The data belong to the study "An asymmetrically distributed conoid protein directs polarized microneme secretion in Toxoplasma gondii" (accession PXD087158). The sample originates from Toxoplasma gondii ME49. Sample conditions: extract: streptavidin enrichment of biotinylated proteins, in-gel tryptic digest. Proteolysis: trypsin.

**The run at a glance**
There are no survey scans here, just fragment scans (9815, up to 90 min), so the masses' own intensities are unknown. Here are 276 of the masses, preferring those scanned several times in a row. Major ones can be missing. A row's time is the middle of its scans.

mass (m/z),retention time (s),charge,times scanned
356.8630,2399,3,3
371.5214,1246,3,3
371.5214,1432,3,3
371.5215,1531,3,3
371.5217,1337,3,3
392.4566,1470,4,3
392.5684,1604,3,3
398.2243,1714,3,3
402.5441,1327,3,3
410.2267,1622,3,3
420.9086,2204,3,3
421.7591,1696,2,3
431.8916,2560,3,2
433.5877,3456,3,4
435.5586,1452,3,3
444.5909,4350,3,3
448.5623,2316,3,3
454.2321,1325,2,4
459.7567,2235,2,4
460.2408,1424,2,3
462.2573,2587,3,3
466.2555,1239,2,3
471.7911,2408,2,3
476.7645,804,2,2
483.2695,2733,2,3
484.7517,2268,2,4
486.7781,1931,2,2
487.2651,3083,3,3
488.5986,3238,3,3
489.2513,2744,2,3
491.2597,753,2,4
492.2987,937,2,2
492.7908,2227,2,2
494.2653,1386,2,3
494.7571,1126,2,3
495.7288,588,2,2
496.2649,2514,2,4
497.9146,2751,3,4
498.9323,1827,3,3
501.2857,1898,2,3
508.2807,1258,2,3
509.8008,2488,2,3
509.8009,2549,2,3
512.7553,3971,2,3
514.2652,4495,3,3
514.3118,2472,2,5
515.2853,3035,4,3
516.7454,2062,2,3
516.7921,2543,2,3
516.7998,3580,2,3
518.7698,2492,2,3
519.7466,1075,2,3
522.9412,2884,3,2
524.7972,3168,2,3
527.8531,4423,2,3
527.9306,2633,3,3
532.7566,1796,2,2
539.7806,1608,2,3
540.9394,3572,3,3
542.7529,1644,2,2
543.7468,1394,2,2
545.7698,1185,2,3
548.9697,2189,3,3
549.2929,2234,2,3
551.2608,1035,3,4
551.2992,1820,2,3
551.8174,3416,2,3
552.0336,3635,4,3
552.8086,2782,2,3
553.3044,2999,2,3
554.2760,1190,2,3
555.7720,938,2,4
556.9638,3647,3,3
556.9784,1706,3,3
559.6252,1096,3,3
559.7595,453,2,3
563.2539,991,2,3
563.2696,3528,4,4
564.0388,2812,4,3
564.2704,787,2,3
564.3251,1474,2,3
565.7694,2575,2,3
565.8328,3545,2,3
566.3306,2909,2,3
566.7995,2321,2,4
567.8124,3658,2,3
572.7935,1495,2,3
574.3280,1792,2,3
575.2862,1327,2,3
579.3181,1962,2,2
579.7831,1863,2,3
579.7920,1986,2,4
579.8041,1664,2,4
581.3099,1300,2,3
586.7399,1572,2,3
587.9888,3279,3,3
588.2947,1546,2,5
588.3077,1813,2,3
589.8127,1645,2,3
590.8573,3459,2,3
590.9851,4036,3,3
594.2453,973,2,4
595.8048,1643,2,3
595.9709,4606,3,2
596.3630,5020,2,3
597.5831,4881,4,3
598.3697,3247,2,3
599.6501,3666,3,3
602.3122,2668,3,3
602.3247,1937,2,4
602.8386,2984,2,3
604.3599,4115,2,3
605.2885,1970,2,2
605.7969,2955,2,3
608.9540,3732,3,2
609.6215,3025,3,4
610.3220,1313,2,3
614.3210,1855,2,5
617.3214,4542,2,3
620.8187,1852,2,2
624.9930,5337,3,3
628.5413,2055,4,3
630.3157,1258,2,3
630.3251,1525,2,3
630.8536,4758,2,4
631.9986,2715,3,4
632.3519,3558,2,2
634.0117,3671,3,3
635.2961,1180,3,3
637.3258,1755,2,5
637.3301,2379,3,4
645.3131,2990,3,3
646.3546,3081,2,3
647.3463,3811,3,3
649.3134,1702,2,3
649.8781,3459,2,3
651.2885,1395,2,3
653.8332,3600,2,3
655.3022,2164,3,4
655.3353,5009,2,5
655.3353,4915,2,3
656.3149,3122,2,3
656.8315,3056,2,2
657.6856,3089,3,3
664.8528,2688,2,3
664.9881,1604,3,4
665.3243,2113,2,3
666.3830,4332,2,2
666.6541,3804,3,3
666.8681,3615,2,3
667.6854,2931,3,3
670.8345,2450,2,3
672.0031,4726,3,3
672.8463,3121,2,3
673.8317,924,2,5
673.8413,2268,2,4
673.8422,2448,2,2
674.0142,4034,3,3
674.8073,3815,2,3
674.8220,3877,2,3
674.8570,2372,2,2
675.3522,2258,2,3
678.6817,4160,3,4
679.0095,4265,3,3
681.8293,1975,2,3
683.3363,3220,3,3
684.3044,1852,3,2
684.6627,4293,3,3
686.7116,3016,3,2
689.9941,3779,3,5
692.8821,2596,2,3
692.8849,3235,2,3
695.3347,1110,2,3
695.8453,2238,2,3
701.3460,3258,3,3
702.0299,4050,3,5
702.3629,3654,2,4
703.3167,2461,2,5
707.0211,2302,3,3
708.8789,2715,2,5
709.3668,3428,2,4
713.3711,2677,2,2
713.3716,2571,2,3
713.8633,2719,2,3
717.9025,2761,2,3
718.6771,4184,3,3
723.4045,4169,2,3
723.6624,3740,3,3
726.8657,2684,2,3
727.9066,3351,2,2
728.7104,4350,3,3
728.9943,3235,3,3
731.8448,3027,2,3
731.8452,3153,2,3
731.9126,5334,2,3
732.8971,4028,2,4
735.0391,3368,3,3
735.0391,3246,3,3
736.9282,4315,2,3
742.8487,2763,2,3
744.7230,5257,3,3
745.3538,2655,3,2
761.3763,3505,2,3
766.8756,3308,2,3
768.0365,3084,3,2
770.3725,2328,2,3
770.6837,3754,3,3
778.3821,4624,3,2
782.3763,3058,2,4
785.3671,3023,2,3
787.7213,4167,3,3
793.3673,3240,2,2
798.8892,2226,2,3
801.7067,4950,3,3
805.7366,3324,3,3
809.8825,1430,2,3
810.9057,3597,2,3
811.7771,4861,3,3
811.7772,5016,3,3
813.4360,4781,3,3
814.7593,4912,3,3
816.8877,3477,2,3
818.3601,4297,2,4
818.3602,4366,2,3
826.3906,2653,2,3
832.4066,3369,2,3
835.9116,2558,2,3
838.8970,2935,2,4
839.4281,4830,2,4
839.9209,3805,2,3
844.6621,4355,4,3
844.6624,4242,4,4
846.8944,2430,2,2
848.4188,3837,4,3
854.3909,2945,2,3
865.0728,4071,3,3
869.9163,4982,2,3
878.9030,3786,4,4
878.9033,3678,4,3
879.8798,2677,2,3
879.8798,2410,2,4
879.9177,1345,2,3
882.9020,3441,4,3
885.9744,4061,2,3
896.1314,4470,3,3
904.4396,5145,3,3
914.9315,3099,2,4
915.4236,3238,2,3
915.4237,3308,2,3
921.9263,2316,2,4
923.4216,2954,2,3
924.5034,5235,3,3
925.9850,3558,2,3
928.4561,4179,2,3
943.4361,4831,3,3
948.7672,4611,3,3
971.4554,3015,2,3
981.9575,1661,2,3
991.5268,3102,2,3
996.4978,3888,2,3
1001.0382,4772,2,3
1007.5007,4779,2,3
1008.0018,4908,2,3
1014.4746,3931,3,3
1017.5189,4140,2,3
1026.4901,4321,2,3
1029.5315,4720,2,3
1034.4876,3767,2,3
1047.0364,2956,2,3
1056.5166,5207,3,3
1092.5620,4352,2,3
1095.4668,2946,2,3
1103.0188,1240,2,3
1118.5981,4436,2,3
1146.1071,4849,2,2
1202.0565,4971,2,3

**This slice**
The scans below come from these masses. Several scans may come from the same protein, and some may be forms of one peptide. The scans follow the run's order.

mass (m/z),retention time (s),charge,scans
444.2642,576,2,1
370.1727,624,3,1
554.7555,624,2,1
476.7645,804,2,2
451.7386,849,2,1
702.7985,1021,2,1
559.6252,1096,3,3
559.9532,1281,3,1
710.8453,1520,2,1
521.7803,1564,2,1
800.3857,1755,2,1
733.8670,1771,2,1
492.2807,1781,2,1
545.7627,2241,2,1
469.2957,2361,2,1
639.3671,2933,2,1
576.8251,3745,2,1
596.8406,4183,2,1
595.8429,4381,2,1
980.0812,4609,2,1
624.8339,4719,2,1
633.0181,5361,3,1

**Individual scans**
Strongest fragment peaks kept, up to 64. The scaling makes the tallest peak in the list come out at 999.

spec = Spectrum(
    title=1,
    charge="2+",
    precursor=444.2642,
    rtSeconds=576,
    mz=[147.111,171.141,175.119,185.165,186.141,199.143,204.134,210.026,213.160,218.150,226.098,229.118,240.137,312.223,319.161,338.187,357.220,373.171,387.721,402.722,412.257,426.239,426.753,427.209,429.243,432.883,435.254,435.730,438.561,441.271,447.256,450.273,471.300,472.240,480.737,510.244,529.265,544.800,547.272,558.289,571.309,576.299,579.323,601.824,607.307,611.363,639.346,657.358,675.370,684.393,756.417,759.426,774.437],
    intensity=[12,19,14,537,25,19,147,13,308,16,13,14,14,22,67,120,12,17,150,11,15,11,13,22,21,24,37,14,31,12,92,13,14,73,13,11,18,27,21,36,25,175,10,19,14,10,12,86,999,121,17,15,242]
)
Fragment annotation: y(1) +K at 147.11, y(2) +G at 204.13, y(3) +D at 319.16, y(4) +K at 447.26, y(5) +E at 576.30, y(6) +V at 675.37, y(6)(2+) at 338.19, y(7) +V at 774.44, y(7)(2+) at 387.72, b(2) +IV at 213.16, b(4) +VE at 441.27, b(6) +KD at 684.39, y(4)-18 at 429.24, y(5)-18 at 558.29, y(6)-18 at 657.36, a(2) at 185.17, precursor-18(2+) at 435.25, internal VV at 199.14, internal VE at 229.12, internal EKD at 373.17, internal VEKD at 472.24
Candidate sequences:
  IVVEKDGK (99%)
Source protein: Actin depolymerizing factor ADF (ADF, O15902)

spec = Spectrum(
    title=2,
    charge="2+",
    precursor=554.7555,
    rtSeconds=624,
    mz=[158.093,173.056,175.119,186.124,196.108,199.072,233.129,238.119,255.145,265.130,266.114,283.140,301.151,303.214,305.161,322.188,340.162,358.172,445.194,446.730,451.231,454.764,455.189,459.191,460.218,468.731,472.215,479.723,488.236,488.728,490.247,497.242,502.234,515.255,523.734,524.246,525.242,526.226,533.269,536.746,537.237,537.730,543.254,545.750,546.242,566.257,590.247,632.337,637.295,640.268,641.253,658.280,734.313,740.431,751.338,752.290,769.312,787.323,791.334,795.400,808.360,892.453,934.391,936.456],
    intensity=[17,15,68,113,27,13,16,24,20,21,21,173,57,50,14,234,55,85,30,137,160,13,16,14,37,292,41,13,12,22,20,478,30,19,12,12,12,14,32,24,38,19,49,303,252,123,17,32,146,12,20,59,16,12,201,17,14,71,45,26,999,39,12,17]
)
Fragment annotation: y(1) +R at 175.12, y(2) +F at 322.19, y(3) +E at 451.23, y(4) +D at 566.26, y(5) +A at 637.30, y(6) +N at 751.34, y(7) +G at 808.36, y(8) +K at 936.46, y(8)(2+) at 468.73, y(9)(2+) +G at 497.24, b(2) +DG at 173.06, b(3) +K at 301.15, b(4) +G at 358.17, b(5) +N at 472.22, b(6) +A at 543.25, b(7) +D at 658.28, b(8) +E at 787.32, b(9) +F at 934.39, y(1)-17 at 158.09, y(2)-17 at 305.16, y(6)-17 at 734.31, y(7)-17 at 791.33, y(8)-17(2+) at 460.22, y(9)-18(2+) at 488.24, y(9)-17(2+) at 488.73, b(3)-18 at 283.14, b(4)-18 at 340.16, b(5)-17 at 455.19, b(6)-18 at 525.24, b(6)-17 at 526.23, b(7)-18 at 640.27, b(7)-17 at 641.25, b(8)-18 at 769.31, b(9)-17(2+) at 459.19, a(6) at 515.26, precursor-18(2+) at 545.75, precursor-17(2+) at 546.24, internal GK at 186.12
Candidate sequences:
  DGKGNADEFR (99%)
Source protein: Actin depolymerizing factor ADF (ADF, O15902)

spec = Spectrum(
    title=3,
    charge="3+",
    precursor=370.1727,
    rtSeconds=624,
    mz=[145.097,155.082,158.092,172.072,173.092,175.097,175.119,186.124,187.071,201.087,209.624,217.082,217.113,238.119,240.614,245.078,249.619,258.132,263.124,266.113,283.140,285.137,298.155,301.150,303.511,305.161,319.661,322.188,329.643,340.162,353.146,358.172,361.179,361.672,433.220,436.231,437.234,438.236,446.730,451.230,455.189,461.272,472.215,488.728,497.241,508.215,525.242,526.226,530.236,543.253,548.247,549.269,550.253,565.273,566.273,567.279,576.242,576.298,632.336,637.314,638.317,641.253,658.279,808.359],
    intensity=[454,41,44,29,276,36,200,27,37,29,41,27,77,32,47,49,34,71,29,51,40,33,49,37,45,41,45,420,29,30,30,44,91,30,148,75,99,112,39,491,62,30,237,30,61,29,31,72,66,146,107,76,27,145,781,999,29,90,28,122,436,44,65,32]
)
The same neutral mass as scan 2, at another charge and at about the same time. The peaks in common include that scan's b(5), b(6), b(7), y(1), y(2), y(3), y(7) and y(9)(2+).
Fragment annotation: y(1) +R at 175.12, y(2) +F at 322.19, y(3) +E at 451.23, y(7) at 808.36, y(9)(2+) +GK at 497.24, b(3) +DGK at 301.15, b(4) +G at 358.17, b(5) +N at 472.22, b(6) +A at 543.25, b(7) +D at 658.28, b(7)(2+) at 329.64, y(1)-17 at 158.09, y(2)-17 at 305.16, y(3)-18 at 433.22, y(3)-18(2+) at 217.11, y(4)-18 at 548.25, y(9)-17(2+) at 488.73, b(3)-18 at 283.14, b(4)-18 at 340.16, b(5)-17 at 455.19, b(6)-18 at 525.24, b(6)-17 at 526.23, b(6)-18(2+) at 263.12, b(7)-17 at 641.25
Candidate sequences:
  DGKGNADEFR (99%)
Source protein: Actin depolymerizing factor ADF (ADF, O15902)

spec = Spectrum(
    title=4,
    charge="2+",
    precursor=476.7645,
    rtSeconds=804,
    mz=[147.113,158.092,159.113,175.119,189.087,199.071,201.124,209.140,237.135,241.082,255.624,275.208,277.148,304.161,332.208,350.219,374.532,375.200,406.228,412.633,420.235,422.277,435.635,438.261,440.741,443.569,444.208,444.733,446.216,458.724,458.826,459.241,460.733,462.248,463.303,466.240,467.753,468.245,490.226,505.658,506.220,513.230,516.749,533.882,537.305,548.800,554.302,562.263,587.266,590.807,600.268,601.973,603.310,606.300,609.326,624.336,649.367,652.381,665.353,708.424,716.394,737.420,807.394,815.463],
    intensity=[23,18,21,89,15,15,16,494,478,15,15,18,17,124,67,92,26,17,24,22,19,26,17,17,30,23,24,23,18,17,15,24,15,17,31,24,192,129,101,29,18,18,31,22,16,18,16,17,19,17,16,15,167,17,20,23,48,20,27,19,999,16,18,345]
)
Fragment annotation: y(1) +R at 175.12, y(2) +E at 304.16, y(4) +GE at 490.23, y(5) +L at 603.31, y(6) +I at 716.39, y(7) +V at 815.46, b(2) +HV at 237.14, b(3) +I at 350.22, b(4) +L at 463.30, b(6) +GE at 649.37, y(1)-17 at 158.09, b(3)-18 at 332.21, a(2) at 209.14
Candidate sequences:
  HVILGEER (99%)
Source protein: Eukaryotic initiation factor-2B, epsilon subunit, putative (TGME49_272640, S8G9Z9)

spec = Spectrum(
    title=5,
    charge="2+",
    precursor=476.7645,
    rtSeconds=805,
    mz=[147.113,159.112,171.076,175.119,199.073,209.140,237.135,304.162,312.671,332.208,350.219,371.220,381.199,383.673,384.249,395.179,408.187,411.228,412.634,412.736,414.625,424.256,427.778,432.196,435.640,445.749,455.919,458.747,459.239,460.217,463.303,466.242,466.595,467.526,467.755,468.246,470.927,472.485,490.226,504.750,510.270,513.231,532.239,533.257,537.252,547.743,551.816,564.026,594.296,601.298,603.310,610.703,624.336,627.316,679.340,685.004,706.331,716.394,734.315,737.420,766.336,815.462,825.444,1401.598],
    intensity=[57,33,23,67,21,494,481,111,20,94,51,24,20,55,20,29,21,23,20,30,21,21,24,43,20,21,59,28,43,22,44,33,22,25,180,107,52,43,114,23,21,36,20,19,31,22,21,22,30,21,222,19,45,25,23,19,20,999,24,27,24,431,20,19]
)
The same precursor as scan 4 and at about the same time. Shared peaks include that scan's b(3), b(4), y(1), y(2), y(4), y(5), y(6) and y(7).
Fragment annotation: y(1) +R at 175.12, y(2) +E at 304.16, y(4) +GE at 490.23, y(5) +L at 603.31, y(6) +I at 716.39, y(7) +V at 815.46, b(2) +HV at 237.14, b(3) +I at 350.22, b(4) +L at 463.30, b(3)-18 at 332.21, a(2) at 209.14, precursor-18(2+) at 467.76, precursor-17(2+) at 468.25
Candidate sequences:
  HVILGEER (99%)
Source protein: Eukaryotic initiation factor-2B, epsilon subunit, putative (TGME49_272640, S8G9Z9)

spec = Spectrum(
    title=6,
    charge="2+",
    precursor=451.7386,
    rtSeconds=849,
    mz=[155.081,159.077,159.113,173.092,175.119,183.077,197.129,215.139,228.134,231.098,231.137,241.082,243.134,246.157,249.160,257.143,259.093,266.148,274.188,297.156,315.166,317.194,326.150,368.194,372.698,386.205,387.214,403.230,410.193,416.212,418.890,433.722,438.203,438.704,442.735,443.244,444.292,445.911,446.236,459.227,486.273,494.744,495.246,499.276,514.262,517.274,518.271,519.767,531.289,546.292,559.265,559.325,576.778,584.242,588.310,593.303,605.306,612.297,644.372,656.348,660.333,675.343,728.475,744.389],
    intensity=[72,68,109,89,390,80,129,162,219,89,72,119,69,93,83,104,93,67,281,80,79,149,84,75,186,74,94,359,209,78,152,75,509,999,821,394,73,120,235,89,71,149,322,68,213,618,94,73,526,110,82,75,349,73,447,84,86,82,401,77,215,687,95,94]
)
Fragment annotation: y(1) +R at 175.12, y(2) +A at 246.16, y(3) +A at 317.19, y(4) +E at 446.24, y(5) +A at 517.27, y(6) +A at 588.31, y(7) +S at 675.34, b(3) +GGL at 228.13, b(4) +S at 315.17, b(5) +A at 386.21, b(4)-18 at 297.16, b(5)-18 at 368.19, precursor-18(2+) at 442.74
Candidate sequences:
  GGLSAAEAAR (99%)
Source protein: Membrane protein, putative (TGME49_281950, A0A125YPJ3)

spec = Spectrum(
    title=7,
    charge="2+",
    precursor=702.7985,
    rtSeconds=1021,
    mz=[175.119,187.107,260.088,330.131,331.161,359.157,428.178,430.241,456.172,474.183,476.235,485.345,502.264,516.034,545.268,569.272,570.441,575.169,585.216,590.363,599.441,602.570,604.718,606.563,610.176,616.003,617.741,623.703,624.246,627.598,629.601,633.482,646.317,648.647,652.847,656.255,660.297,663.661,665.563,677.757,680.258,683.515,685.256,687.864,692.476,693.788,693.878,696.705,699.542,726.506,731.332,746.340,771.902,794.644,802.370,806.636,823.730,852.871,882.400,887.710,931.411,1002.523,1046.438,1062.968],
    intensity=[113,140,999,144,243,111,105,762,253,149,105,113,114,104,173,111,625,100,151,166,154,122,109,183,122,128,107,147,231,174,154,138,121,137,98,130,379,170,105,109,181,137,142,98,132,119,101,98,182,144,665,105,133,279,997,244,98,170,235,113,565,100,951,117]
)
Fragment annotation: y(1) +R at 175.12, y(4) +PAS at 430.24, y(5) +D at 545.27, y(6) +D at 660.30, y(7) +A at 731.33, y(8) +A at 802.37, y(9) +E at 931.41, y(10) +D at 1046.44, b(3) +SGD at 260.09, b(4) +V at 359.16, b(5) +D at 474.18, b(5)-18 at 456.17, b(6)-18 at 585.22, b(7)-18 at 656.26, a(4) at 331.16, precursor-18(2+) at 693.79, internal DVD at 330.13
Candidate sequences:
  SGDVDEAADDPASR (99%)
Source protein: XPG N-terminal domain-containing protein (TGME49_268560, S8F447)

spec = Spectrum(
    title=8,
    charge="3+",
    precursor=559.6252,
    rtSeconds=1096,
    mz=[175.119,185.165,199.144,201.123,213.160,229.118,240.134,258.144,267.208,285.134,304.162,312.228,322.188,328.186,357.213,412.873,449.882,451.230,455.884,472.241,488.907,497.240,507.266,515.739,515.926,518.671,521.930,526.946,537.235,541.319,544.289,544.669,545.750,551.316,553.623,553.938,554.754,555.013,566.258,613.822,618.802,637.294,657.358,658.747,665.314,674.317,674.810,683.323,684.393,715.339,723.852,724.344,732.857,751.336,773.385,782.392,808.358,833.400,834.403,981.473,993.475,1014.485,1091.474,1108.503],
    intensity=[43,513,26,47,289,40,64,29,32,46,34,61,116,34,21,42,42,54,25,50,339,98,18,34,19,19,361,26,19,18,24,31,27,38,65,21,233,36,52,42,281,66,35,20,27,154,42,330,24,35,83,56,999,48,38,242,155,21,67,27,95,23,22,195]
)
Against scan 2, this peptide measures about 568.36 Da heavier. Shared peaks include that scan's y(1), y(2), y(3), y(4), y(5), y(6), y(7) and y(9)(2+).
Fragment annotation: y(1) +R at 175.12, y(2) +F at 322.19, y(3) +E at 451.23, y(4) +D at 566.26, y(5) +A at 637.29, y(6) +N at 751.34, y(7) +G at 808.36, y(9) +GK at 993.48, y(9)(2+) at 497.24, y(10) +D at 1108.50, y(10)(2+) at 554.75, y(11)(2+) +K at 618.80, y(12)(2+) +E at 683.32, y(12)(3+) at 455.88, y(13)(2+) +V at 732.86, y(13)(3+) at 488.91, y(14)(2+) +V at 782.39, y(14)(3+) at 521.93, b(2) +IV at 213.16, b(3) +V at 312.23, b(6) +EKD at 684.39, b(12)(2+) at 613.82, y(10)-17 at 1091.47, y(10)-18(2+) at 545.75, y(12)-18(2+) at 674.32, y(12)-17(2+) at 674.81, y(13)-18(2+) at 723.85, y(13)-17(2+) at 724.34, y(14)-18(2+) at 773.39, a(2) at 185.17, precursor-18(3+) at 553.62, internal VV at 199.14, internal VE-28 at 201.12, internal VE at 229.12, internal EK-18 at 240.13, internal EK at 258.14, internal VVE at 328.19, internal VEK at 357.21, internal VEKD at 472.24
Candidate sequences:
  IVVEKDGKGNADEFR (99%)
Source protein: Actin depolymerizing factor ADF (ADF, O15902)

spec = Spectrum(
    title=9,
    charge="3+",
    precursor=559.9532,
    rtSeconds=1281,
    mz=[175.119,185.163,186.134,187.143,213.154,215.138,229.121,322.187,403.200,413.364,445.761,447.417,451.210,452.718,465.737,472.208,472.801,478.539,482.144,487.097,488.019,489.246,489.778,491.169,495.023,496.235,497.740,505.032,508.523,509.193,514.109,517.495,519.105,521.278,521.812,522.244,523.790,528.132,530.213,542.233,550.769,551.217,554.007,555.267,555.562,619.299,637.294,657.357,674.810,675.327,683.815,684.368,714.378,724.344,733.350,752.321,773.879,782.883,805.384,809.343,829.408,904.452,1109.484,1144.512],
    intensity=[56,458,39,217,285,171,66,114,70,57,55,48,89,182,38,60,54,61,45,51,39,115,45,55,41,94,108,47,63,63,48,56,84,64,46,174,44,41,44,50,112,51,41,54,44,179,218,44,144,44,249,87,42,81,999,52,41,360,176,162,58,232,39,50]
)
Compared with scan 8, this peptide measures about 0.98 Da heavier. The peaks in common include scan 8's y(1), y(2) and y(5). Moved by the same mass, divided by the ion's charge: scan 8's y(6) to 752.32, y(7) to 809.34, y(10) to 1109.48, y(11)(2+) to 619.30, y(12)(2+) to 683.82.
Fragment annotation: y(1) +R at 175.12, y(2) +F at 322.19, y(5) +ADE at 637.29, y(6) +N[+0.9840] at 752.32, y(7) +G at 809.34, y(10) +DGK at 1109.48, y(11)(2+) +K at 619.30, y(12)(2+) +E at 683.82, y(13)(2+) +V at 733.35, y(14)(2+) +V at 782.88, b(10)(2+) at 521.28, y(12)-18(2+) at 674.81, y(13)-18(2+) at 724.34, y(14)-18(2+) at 773.88, a(2) at 185.16
Candidate sequences:
  IVVEKDGKGN[+0.9840]ADEFR (99%)
Source protein: Actin depolymerizing factor ADF (ADF, O15902)

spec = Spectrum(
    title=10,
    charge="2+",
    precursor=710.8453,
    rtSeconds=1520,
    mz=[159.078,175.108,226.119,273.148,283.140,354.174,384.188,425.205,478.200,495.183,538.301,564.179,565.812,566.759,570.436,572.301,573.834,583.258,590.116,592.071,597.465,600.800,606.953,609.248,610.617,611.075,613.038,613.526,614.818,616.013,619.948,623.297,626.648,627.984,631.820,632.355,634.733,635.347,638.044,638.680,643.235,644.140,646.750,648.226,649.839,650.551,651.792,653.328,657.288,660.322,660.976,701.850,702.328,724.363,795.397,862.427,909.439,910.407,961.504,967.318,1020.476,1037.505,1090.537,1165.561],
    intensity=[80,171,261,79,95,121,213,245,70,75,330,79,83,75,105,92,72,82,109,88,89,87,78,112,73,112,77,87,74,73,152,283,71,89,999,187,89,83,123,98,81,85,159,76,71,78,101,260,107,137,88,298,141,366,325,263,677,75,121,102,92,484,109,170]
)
Fragment annotation: y(4) at 538.30, y(5) +D at 653.33, y(6) +A at 724.36, y(7) +A at 795.40, y(8) +N at 909.44, y(9) +Q at 1037.51, y(10) +Q at 1165.56, y(12)(2+) +GP at 660.32, b(2) +TG at 159.08, b(4) +PQ at 384.19, y(6)-17(2+) at 354.17, y(9)-17 at 1020.48, y(11)-17(2+) at 623.30, precursor-17(2+) at 702.33, internal PQ at 226.12, internal GPQ at 283.14
Candidate sequences:
  TGPQQNAADLSYR (99%)
Source protein: Membrane protein, putative (TGME49_281950, A0A125YPJ3)

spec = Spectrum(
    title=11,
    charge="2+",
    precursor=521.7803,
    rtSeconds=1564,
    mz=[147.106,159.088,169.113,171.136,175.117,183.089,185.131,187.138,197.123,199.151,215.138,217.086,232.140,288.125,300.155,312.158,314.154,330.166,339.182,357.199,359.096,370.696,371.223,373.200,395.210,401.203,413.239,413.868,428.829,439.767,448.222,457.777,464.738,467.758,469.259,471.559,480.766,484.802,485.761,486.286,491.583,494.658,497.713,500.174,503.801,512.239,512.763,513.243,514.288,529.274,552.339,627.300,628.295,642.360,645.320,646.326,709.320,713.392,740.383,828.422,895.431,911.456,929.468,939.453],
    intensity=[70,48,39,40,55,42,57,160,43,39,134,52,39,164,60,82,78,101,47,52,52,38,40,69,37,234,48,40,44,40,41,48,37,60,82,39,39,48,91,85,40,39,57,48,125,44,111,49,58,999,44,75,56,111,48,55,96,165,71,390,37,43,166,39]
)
Fragment annotation: y(1) +R at 175.12, y(2) +G at 232.14, y(5) +PAE at 529.27, y(6) +L at 642.36, y(7) +A at 713.39, y(7)(2+) at 357.20, y(8) +D at 828.42, y(9) +T at 929.47, b(2) +LT at 215.14, b(3) +D at 330.17, b(4) +A at 401.20, b(5) +L at 514.29, y(5)-17 at 512.24, y(9)-18 at 911.46, b(3)-18 at 312.16, internal DAL at 300.16
Candidate sequences:
  LTDALPAEGR (99%)
Source protein: Uncharacterized protein (TGME49_277710, S8ESZ0)

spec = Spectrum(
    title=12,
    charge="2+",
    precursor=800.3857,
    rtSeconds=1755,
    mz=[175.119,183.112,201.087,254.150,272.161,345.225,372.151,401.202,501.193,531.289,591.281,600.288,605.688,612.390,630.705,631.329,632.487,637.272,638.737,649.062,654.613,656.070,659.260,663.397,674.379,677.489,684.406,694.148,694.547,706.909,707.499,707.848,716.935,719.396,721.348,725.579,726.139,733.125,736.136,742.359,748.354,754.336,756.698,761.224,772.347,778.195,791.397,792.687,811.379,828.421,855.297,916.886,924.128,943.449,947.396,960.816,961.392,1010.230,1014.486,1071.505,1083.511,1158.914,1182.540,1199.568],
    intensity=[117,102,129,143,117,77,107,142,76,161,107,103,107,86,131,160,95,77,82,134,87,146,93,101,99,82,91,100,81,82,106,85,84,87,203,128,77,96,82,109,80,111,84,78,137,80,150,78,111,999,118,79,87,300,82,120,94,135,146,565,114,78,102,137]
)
Fragment annotation: y(1) +R at 175.12, y(3) +VA at 345.23, y(5) +AD at 531.29, y(8) +PAE at 828.42, y(9) +D at 943.45, y(10) +A at 1014.49, y(11) +G at 1071.51, y(12) +Q at 1199.57, y(12)(2+) at 600.29, b(3) +LSA at 272.16, b(4) +E at 401.20, b(8) at 772.35, y(12)-17 at 1182.54, y(12)-18(2+) at 591.28, b(2)-18 at 183.11, b(3)-18 at 254.15, b(8)-18 at 754.34, internal AE at 201.09, internal QGAD at 372.15
Candidate sequences:
  LSAEQGADPAEADVAR (99%)
Source protein: Uncharacterized protein (TGME49_277710, S8ESZ0)

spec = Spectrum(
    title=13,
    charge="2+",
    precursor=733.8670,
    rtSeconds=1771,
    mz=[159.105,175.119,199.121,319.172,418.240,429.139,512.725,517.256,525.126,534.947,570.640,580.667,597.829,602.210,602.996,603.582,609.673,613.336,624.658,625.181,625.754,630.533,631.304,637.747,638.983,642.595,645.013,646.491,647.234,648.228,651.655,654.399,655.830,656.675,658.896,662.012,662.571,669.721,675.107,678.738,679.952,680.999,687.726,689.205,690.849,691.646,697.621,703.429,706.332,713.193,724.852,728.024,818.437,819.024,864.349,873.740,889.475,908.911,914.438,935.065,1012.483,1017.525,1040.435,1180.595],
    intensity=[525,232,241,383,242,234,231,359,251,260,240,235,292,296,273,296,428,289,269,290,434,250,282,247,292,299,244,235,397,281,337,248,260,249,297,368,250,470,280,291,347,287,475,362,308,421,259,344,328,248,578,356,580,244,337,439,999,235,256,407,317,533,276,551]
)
Fragment annotation: y(1) +R at 175.12, y(3) +GS at 319.17, y(4) +V at 418.24, y(8) at 818.44, y(9) +A at 889.48, y(10) +Q at 1017.53, y(11) +Y at 1180.60, precursor-18(2+) at 724.85
Candidate sequences:
  GAGTYQADSVVVGSR (99%)
Source protein: Eukaryotic initiation factor-2B, epsilon subunit, putative (TGME49_272640, S8G9Z9)

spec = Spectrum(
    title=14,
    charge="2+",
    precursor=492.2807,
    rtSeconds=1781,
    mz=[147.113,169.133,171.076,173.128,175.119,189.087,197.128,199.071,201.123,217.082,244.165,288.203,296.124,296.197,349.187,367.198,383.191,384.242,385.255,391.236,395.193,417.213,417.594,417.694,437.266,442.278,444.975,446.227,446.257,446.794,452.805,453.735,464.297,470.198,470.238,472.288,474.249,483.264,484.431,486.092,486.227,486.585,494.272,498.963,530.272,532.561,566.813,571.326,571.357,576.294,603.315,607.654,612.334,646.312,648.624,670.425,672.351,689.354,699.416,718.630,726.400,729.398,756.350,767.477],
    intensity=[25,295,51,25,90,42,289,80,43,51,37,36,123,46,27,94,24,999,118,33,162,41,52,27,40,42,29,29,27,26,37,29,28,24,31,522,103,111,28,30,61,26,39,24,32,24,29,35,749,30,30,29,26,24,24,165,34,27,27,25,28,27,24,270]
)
Fragment annotation: y(1) +R at 175.12, y(2) +L at 288.20, y(3) +P at 385.26, y(4) +S at 472.29, y(5) +V at 571.36, y(6) +V at 670.43, y(7) +P at 767.48, y(7)(2+) at 384.24, b(2) +ES at 217.08, b(2)-18 at 199.07, b(3)-18 at 296.12, b(4)-18 at 395.19, a(2) at 189.09, internal PV-28 at 169.13, internal PV at 197.13, internal PVV at 296.20
Candidate sequences:
  ESPVVSPLR (99%)
Source protein: Uncharacterized protein (TGME49_277710, S8ESZ0)

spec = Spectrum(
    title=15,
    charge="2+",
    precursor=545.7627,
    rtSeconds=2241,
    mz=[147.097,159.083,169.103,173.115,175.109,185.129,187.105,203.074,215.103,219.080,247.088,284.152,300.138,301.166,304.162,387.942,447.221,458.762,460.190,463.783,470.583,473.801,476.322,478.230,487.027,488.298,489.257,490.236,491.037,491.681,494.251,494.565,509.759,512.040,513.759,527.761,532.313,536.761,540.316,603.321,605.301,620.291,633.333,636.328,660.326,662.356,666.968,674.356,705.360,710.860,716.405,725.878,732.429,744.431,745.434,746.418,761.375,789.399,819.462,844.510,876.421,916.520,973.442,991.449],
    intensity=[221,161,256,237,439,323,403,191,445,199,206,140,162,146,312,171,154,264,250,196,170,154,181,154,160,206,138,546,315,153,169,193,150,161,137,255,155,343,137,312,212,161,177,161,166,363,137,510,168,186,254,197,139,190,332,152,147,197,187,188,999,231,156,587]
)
Fragment annotation: y(2) +ER at 304.16, y(3) +W at 490.24, y(4) +L at 603.32, y(5) +A at 674.36, y(6) +D at 789.40, y(7) +S at 876.42, y(8) +D at 991.45, b(2) +VD at 215.10, y(8)-18 at 973.44, a(2) at 187.11, precursor-18(2+) at 536.76
Candidate sequences:
  VDSDALWER (99%)
Source protein: Uncharacterized protein (TGME49_277710, S8ESZ0)

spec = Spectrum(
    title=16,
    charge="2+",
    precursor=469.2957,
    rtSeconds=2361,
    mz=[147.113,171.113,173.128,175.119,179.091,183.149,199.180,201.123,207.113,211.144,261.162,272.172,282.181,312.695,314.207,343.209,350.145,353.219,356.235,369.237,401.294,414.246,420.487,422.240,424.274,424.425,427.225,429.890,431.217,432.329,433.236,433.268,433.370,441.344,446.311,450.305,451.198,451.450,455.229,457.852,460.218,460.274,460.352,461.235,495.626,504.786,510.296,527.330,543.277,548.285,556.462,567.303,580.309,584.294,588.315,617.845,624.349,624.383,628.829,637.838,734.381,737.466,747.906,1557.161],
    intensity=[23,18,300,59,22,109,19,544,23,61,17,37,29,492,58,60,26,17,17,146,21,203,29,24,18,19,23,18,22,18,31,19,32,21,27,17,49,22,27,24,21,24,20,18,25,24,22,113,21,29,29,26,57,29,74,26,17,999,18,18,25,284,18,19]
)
Fragment annotation: y(1) +R at 175.12, y(2) +P at 272.17, y(3) +A at 343.21, y(4) +A at 414.25, y(5) +L at 527.33, y(6) +P at 624.38, y(6)(2+) at 312.70, y(7) +L at 737.47, y(7)(2+) at 369.24, b(2) +TV at 201.12, b(3) +L at 314.21, a(2) at 173.13, internal LP-28 at 183.15, internal LP at 211.14, internal PLA at 282.18, internal PLAA at 353.22
Candidate sequences:
  TVLPLAAPR (99%)
Source protein: XPG N-terminal domain-containing protein (TGME49_268560, S8F447)

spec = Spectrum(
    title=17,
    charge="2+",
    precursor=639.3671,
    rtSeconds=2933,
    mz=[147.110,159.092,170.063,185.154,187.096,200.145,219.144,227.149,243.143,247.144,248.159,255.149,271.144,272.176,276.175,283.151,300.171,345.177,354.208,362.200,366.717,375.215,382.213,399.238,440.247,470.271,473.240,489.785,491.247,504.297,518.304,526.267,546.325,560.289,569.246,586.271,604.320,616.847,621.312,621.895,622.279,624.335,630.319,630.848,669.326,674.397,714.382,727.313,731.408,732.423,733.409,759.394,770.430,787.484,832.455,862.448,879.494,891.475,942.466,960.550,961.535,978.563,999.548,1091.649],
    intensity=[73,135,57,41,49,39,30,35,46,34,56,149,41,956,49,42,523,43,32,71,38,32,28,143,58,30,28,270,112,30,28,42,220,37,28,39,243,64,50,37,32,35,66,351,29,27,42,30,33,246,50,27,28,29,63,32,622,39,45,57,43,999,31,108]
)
Fragment annotation: y(1) +K at 147.11, y(2) +T at 248.16, y(3) +N at 362.20, y(4) +E at 491.25, y(5) +I at 604.32, y(6) +K at 732.42, y(6)(2+) at 366.72, y(7) +F at 879.49, y(7)(2+) at 440.25, y(8) +V at 978.56, y(8)(2+) at 489.79, y(9) +I at 1091.65, y(9)(2+) at 546.33, b(2) +WI at 300.17, b(3) +V at 399.24, b(5) +FK at 674.40, b(6) +I at 787.48, y(3)-17 at 345.18, y(4)-18 at 473.24, y(8)-18 at 960.55, y(8)-17 at 961.54, a(2) at 272.18, precursor-17(2+) at 630.85, internal VF at 247.14, imm. W at 159.09
Candidate sequences:
  WIVFKIENTK (99%)
Source protein: Actin depolymerizing factor ADF (ADF, O15902)

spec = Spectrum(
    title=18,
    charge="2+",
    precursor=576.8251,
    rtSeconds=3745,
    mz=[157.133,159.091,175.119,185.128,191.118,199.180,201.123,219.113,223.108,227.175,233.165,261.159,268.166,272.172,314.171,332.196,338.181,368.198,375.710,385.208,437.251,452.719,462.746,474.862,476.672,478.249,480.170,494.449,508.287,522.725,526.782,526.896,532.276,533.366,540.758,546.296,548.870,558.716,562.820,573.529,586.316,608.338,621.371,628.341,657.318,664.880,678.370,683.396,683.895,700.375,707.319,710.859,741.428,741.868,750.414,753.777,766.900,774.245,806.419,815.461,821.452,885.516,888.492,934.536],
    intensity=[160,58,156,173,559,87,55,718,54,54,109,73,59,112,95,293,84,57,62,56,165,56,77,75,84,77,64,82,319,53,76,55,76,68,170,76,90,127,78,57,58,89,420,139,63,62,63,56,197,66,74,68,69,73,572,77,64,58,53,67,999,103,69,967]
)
Fragment annotation: y(1) +R at 175.12, y(2) +Y at 338.18, y(3) +V at 437.25, y(4) +A at 508.29, y(5) +L at 621.37, y(6) +E at 750.41, y(6)(2+) at 375.71, y(7) +A at 821.45, y(8) +L at 934.54, b(2) +AF at 219.11, b(3) +L at 332.20, b(5) +AE at 532.28, b(8) +LAV at 815.46, a(2) at 191.12, internal LA-28 at 157.13, internal LA at 185.13, internal FL-28 at 233.17, internal FL at 261.16, internal LAE at 314.17, internal AELA at 385.21
Candidate sequences:
  AFLAELAVYR (99%)
Source protein: Uncharacterized protein (TGME49_277710, S8ESZ0)

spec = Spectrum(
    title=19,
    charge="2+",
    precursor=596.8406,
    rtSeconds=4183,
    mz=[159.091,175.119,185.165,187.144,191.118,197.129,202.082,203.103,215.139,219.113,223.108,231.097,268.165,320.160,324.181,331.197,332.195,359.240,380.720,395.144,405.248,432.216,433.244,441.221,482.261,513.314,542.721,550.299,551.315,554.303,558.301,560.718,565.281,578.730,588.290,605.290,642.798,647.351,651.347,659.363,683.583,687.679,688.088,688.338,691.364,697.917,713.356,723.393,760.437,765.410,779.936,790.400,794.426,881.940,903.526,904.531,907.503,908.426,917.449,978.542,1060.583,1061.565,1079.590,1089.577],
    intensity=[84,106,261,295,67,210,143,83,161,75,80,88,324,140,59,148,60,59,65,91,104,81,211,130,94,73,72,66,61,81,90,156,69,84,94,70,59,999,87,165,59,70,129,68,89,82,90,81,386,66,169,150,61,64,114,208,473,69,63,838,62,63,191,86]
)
Fragment annotation: y(1) +R at 175.12, y(4) +FVE at 550.30, y(5) +P at 647.35, y(5)(2+) at 324.18, y(6) +L at 760.44, y(6)(2+) at 380.72, y(7) +F at 907.50, y(8) +A at 978.54, y(9) +T at 1079.59, b(2) +IT at 215.14, b(4) +AF at 433.24, b(2)-18 at 197.13, b(3)-18 at 268.17, a(2) at 187.14, a(4) at 405.25, internal AF-28 at 191.12, internal AF at 219.11, internal TAF at 320.16, internal AFL at 332.20
Candidate sequences:
  ITAFLPFVER (99%)
Source protein: XPG N-terminal domain-containing protein (TGME49_268560, S8F447)

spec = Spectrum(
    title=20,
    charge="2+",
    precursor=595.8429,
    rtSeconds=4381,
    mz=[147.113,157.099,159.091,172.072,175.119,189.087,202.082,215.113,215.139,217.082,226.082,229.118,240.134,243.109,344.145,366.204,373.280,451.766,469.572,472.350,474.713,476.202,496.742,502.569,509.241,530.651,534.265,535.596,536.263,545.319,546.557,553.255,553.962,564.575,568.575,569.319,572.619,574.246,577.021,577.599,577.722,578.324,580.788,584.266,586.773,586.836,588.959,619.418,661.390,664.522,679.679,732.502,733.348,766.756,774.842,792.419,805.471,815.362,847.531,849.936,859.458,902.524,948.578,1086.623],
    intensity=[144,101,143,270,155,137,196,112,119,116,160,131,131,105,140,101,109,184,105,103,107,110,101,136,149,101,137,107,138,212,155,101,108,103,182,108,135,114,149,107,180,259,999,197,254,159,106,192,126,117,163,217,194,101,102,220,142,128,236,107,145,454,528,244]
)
Fragment annotation: y(1) +K at 147.11, y(3) +LL at 373.28, y(4) +V at 472.35, y(5) +F at 619.42, y(6) +I at 732.50, y(7) +D at 847.53, y(8) +T at 948.58, b(2) +NG at 172.07, b(3) +A at 243.11, b(3)-17 at 226.08, a(3) at 215.11, precursor-18(2+) at 586.84
Candidate sequences:
  NGATDIFVLLK (99%)
Source protein: Eukaryotic initiation factor-2B, epsilon subunit, putative (TGME49_272640, S8G9Z9)

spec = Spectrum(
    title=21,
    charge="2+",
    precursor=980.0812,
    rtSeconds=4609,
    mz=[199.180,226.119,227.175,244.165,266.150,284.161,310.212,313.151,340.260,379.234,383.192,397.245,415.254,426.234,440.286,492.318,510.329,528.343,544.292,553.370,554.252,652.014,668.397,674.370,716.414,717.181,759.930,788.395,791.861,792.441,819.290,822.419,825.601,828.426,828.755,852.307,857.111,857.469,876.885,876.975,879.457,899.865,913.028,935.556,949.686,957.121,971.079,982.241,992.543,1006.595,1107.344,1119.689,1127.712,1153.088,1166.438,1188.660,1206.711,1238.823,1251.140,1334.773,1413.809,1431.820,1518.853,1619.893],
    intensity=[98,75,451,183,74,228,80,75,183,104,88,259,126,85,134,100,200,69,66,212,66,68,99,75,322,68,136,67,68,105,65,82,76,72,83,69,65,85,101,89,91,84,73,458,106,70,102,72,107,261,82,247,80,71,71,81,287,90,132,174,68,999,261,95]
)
Fragment annotation: y(2) +PK at 244.17, y(4) +PV at 440.29, y(5) +L at 553.37, y(6) +D at 668.40, y(9) +PAV at 935.56, y(10) +A at 1006.60, y(11) +I at 1119.69, y(12) +S at 1206.71, y(14) +GA at 1334.77, y(15) +P at 1431.82, y(15)(2+) at 716.41, y(16) +S at 1518.85, y(16)(2+) at 759.93, y(17) +T at 1619.89, b(2) +IL at 227.18, b(3) +L at 340.26, b(5) +TS at 528.34, y(15)-18 at 1413.81, b(5)-18 at 510.33, a(2) at 199.18, precursor-18(2+) at 971.08, internal PGA at 226.12, internal LPV at 310.21, internal SPGA at 313.15, internal PAVD at 383.19, internal LLTS at 415.25, internal PGASI at 426.23
Candidate sequences:
  ILLTSPGASIAPAVDLPVPK (99%)
Source protein: Eukaryotic initiation factor-2B, epsilon subunit, putative (TGME49_272640, S8G9Z9)

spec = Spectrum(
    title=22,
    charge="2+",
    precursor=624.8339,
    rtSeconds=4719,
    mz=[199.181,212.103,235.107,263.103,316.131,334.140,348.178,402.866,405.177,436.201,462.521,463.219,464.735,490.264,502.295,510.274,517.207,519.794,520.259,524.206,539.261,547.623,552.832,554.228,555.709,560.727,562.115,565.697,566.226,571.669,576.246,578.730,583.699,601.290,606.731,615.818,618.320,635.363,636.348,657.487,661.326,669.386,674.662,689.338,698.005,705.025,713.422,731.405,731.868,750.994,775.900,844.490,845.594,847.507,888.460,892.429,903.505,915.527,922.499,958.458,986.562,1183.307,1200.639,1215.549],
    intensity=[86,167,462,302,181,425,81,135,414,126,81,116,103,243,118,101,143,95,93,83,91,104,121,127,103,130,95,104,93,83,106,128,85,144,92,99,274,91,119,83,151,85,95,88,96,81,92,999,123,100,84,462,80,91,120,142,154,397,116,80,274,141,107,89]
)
Fragment annotation: y(4) at 490.26, y(5) +Q at 618.32, y(6) +I at 731.41, y(7) +L at 844.49, y(8) +A at 915.53, y(9) +A at 986.56, b(2) +DF at 263.10, b(3) +A at 334.14, b(4) +A at 405.18, y(5)-17 at 601.29, b(3)-18 at 316.13, a(2) at 235.11
Candidate sequences:
  DFAALIQDVTR (99%)
Source protein: Uncharacterized protein (TGME49_277710, S8ESZ0)

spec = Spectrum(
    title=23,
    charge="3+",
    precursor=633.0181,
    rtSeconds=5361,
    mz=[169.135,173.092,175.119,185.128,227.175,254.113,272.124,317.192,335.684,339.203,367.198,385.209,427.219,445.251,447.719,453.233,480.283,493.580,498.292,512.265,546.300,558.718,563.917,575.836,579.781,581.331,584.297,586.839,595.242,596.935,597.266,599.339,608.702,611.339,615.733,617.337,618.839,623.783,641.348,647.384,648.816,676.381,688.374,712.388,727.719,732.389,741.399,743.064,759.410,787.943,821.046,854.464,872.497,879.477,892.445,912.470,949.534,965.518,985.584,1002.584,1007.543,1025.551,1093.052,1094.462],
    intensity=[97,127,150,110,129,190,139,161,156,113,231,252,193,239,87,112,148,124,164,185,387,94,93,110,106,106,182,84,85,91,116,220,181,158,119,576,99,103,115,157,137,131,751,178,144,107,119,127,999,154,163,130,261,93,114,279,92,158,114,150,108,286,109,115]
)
Fragment annotation: y(1) +R at 175.12, y(3) +AA at 317.19, y(4) +Q at 445.25, y(5) +T at 546.30, y(6) +A at 617.34, y(7) +A at 688.37, y(8) +A at 759.41, y(9) +L at 872.50, y(10) +L at 985.58, b(3) +EAA at 272.12, b(4) +L at 385.21, b(5) +L at 498.29, b(6) +T at 599.34, b(9) +PSE at 912.47, b(10) +L at 1025.55, y(7)-18(2+) at 335.68, y(8)-18 at 741.40, y(13)-17(2+) at 641.35, b(3)-18 at 254.11, b(4)-18 at 367.20, b(5)-18 at 480.28, b(6)-18 at 581.33, b(10)-18 at 1007.54, a(2) at 173.09, internal AL at 185.13, internal LL at 227.18, internal PSEL at 427.22, internal PSELLA at 611.34
Candidate sequences:
  EAALLTPSELLAAATQAAR (99%)
Source protein: XPG N-terminal domain-containing protein (TGME49_268560, S8F447)

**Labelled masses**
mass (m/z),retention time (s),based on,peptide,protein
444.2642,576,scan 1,IVVEKDGK,ADF
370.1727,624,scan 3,DGKGNADEFR,ADF
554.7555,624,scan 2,DGKGNADEFR,ADF
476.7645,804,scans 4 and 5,HVILGEER,"Eukaryotic initiation factor-2B, epsilon subunit, putative (S8G9Z9)"
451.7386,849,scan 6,GGLSAAEAAR,"Membrane protein, putative (A0A125YPJ3)"
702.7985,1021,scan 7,SGDVDEAADDPASR,XPG N-terminal domain-containing protein (S8F447)
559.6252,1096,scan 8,IVVEKDGKGNADEFR,ADF
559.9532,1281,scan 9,IVVEKDGKGN[+0.9840]ADEFR,ADF
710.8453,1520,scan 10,TGPQQNAADLSYR,"Membrane protein, putative (A0A125YPJ3)"
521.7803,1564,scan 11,LTDALPAEGR,Uncharacterized protein (S8ESZ0)
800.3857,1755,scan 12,LSAEQGADPAEADVAR,Uncharacterized protein (S8ESZ0)
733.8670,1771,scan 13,GAGTYQADSVVVGSR,"Eukaryotic initiation factor-2B, epsilon subunit, putative (S8G9Z9)"
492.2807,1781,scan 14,ESPVVSPLR,Uncharacterized protein (S8ESZ0)
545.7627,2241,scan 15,VDSDALWER,Uncharacterized protein (S8ESZ0)
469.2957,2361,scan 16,TVLPLAAPR,XPG N-terminal domain-containing protein (S8F447)
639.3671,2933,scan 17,WIVFKIENTK,ADF
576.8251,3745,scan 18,AFLAELAVYR,Uncharacterized protein (S8ESZ0)
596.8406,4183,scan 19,ITAFLPFVER,XPG N-terminal domain-containing protein (S8F447)
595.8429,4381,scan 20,NGATDIFVLLK,"Eukaryotic initiation factor-2B, epsilon subunit, putative (S8G9Z9)"
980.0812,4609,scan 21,ILLTSPGASIAPAVDLPVPK,"Eukaryotic initiation factor-2B, epsilon subunit, putative (S8G9Z9)"
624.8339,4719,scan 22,DFAALIQDVTR,Uncharacterized protein (S8ESZ0)
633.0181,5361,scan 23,EAALLTPSELLAAATQAAR,XPG N-terminal domain-containing protein (S8F447)

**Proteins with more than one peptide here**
- Scans 1, 2, 3, 8, 9 and 17: 4 peptides of Actin depolymerizing factor ADF (ADF, O15902). These scans cover residues 26-50 of its 118 residues.
- Scans 4, 5, 13, 20 and 21: 4 peptides of Eukaryotic initiation factor-2B, epsilon subunit, putative (TGME49_272640, S8G9Z9). These scans cover residues 160-170, 441-455, 536-543 and 598-617 of its 858 residues.
- Scans 6 and 10: 2 peptides of Membrane protein, putative (TGME49_281950, A0A125YPJ3). These scans cover residues 34-46 and 250-259 of its 355 residues.
- Scans 7, 16, 19 and 23: 4 peptides of XPG N-terminal domain-containing protein (TGME49_268560, S8F447). These scans cover residues 198-211, 596-623 and 1656-1665 of its 2004 residues.
- Scans 11, 12, 14, 15, 18 and 22: 6 peptides of Uncharacterized protein (TGME49_277710, S8ESZ0). These scans cover residues 37-45, 94-103, 139-154, 229-239, 278-286 and 524-533 of its 703 residues.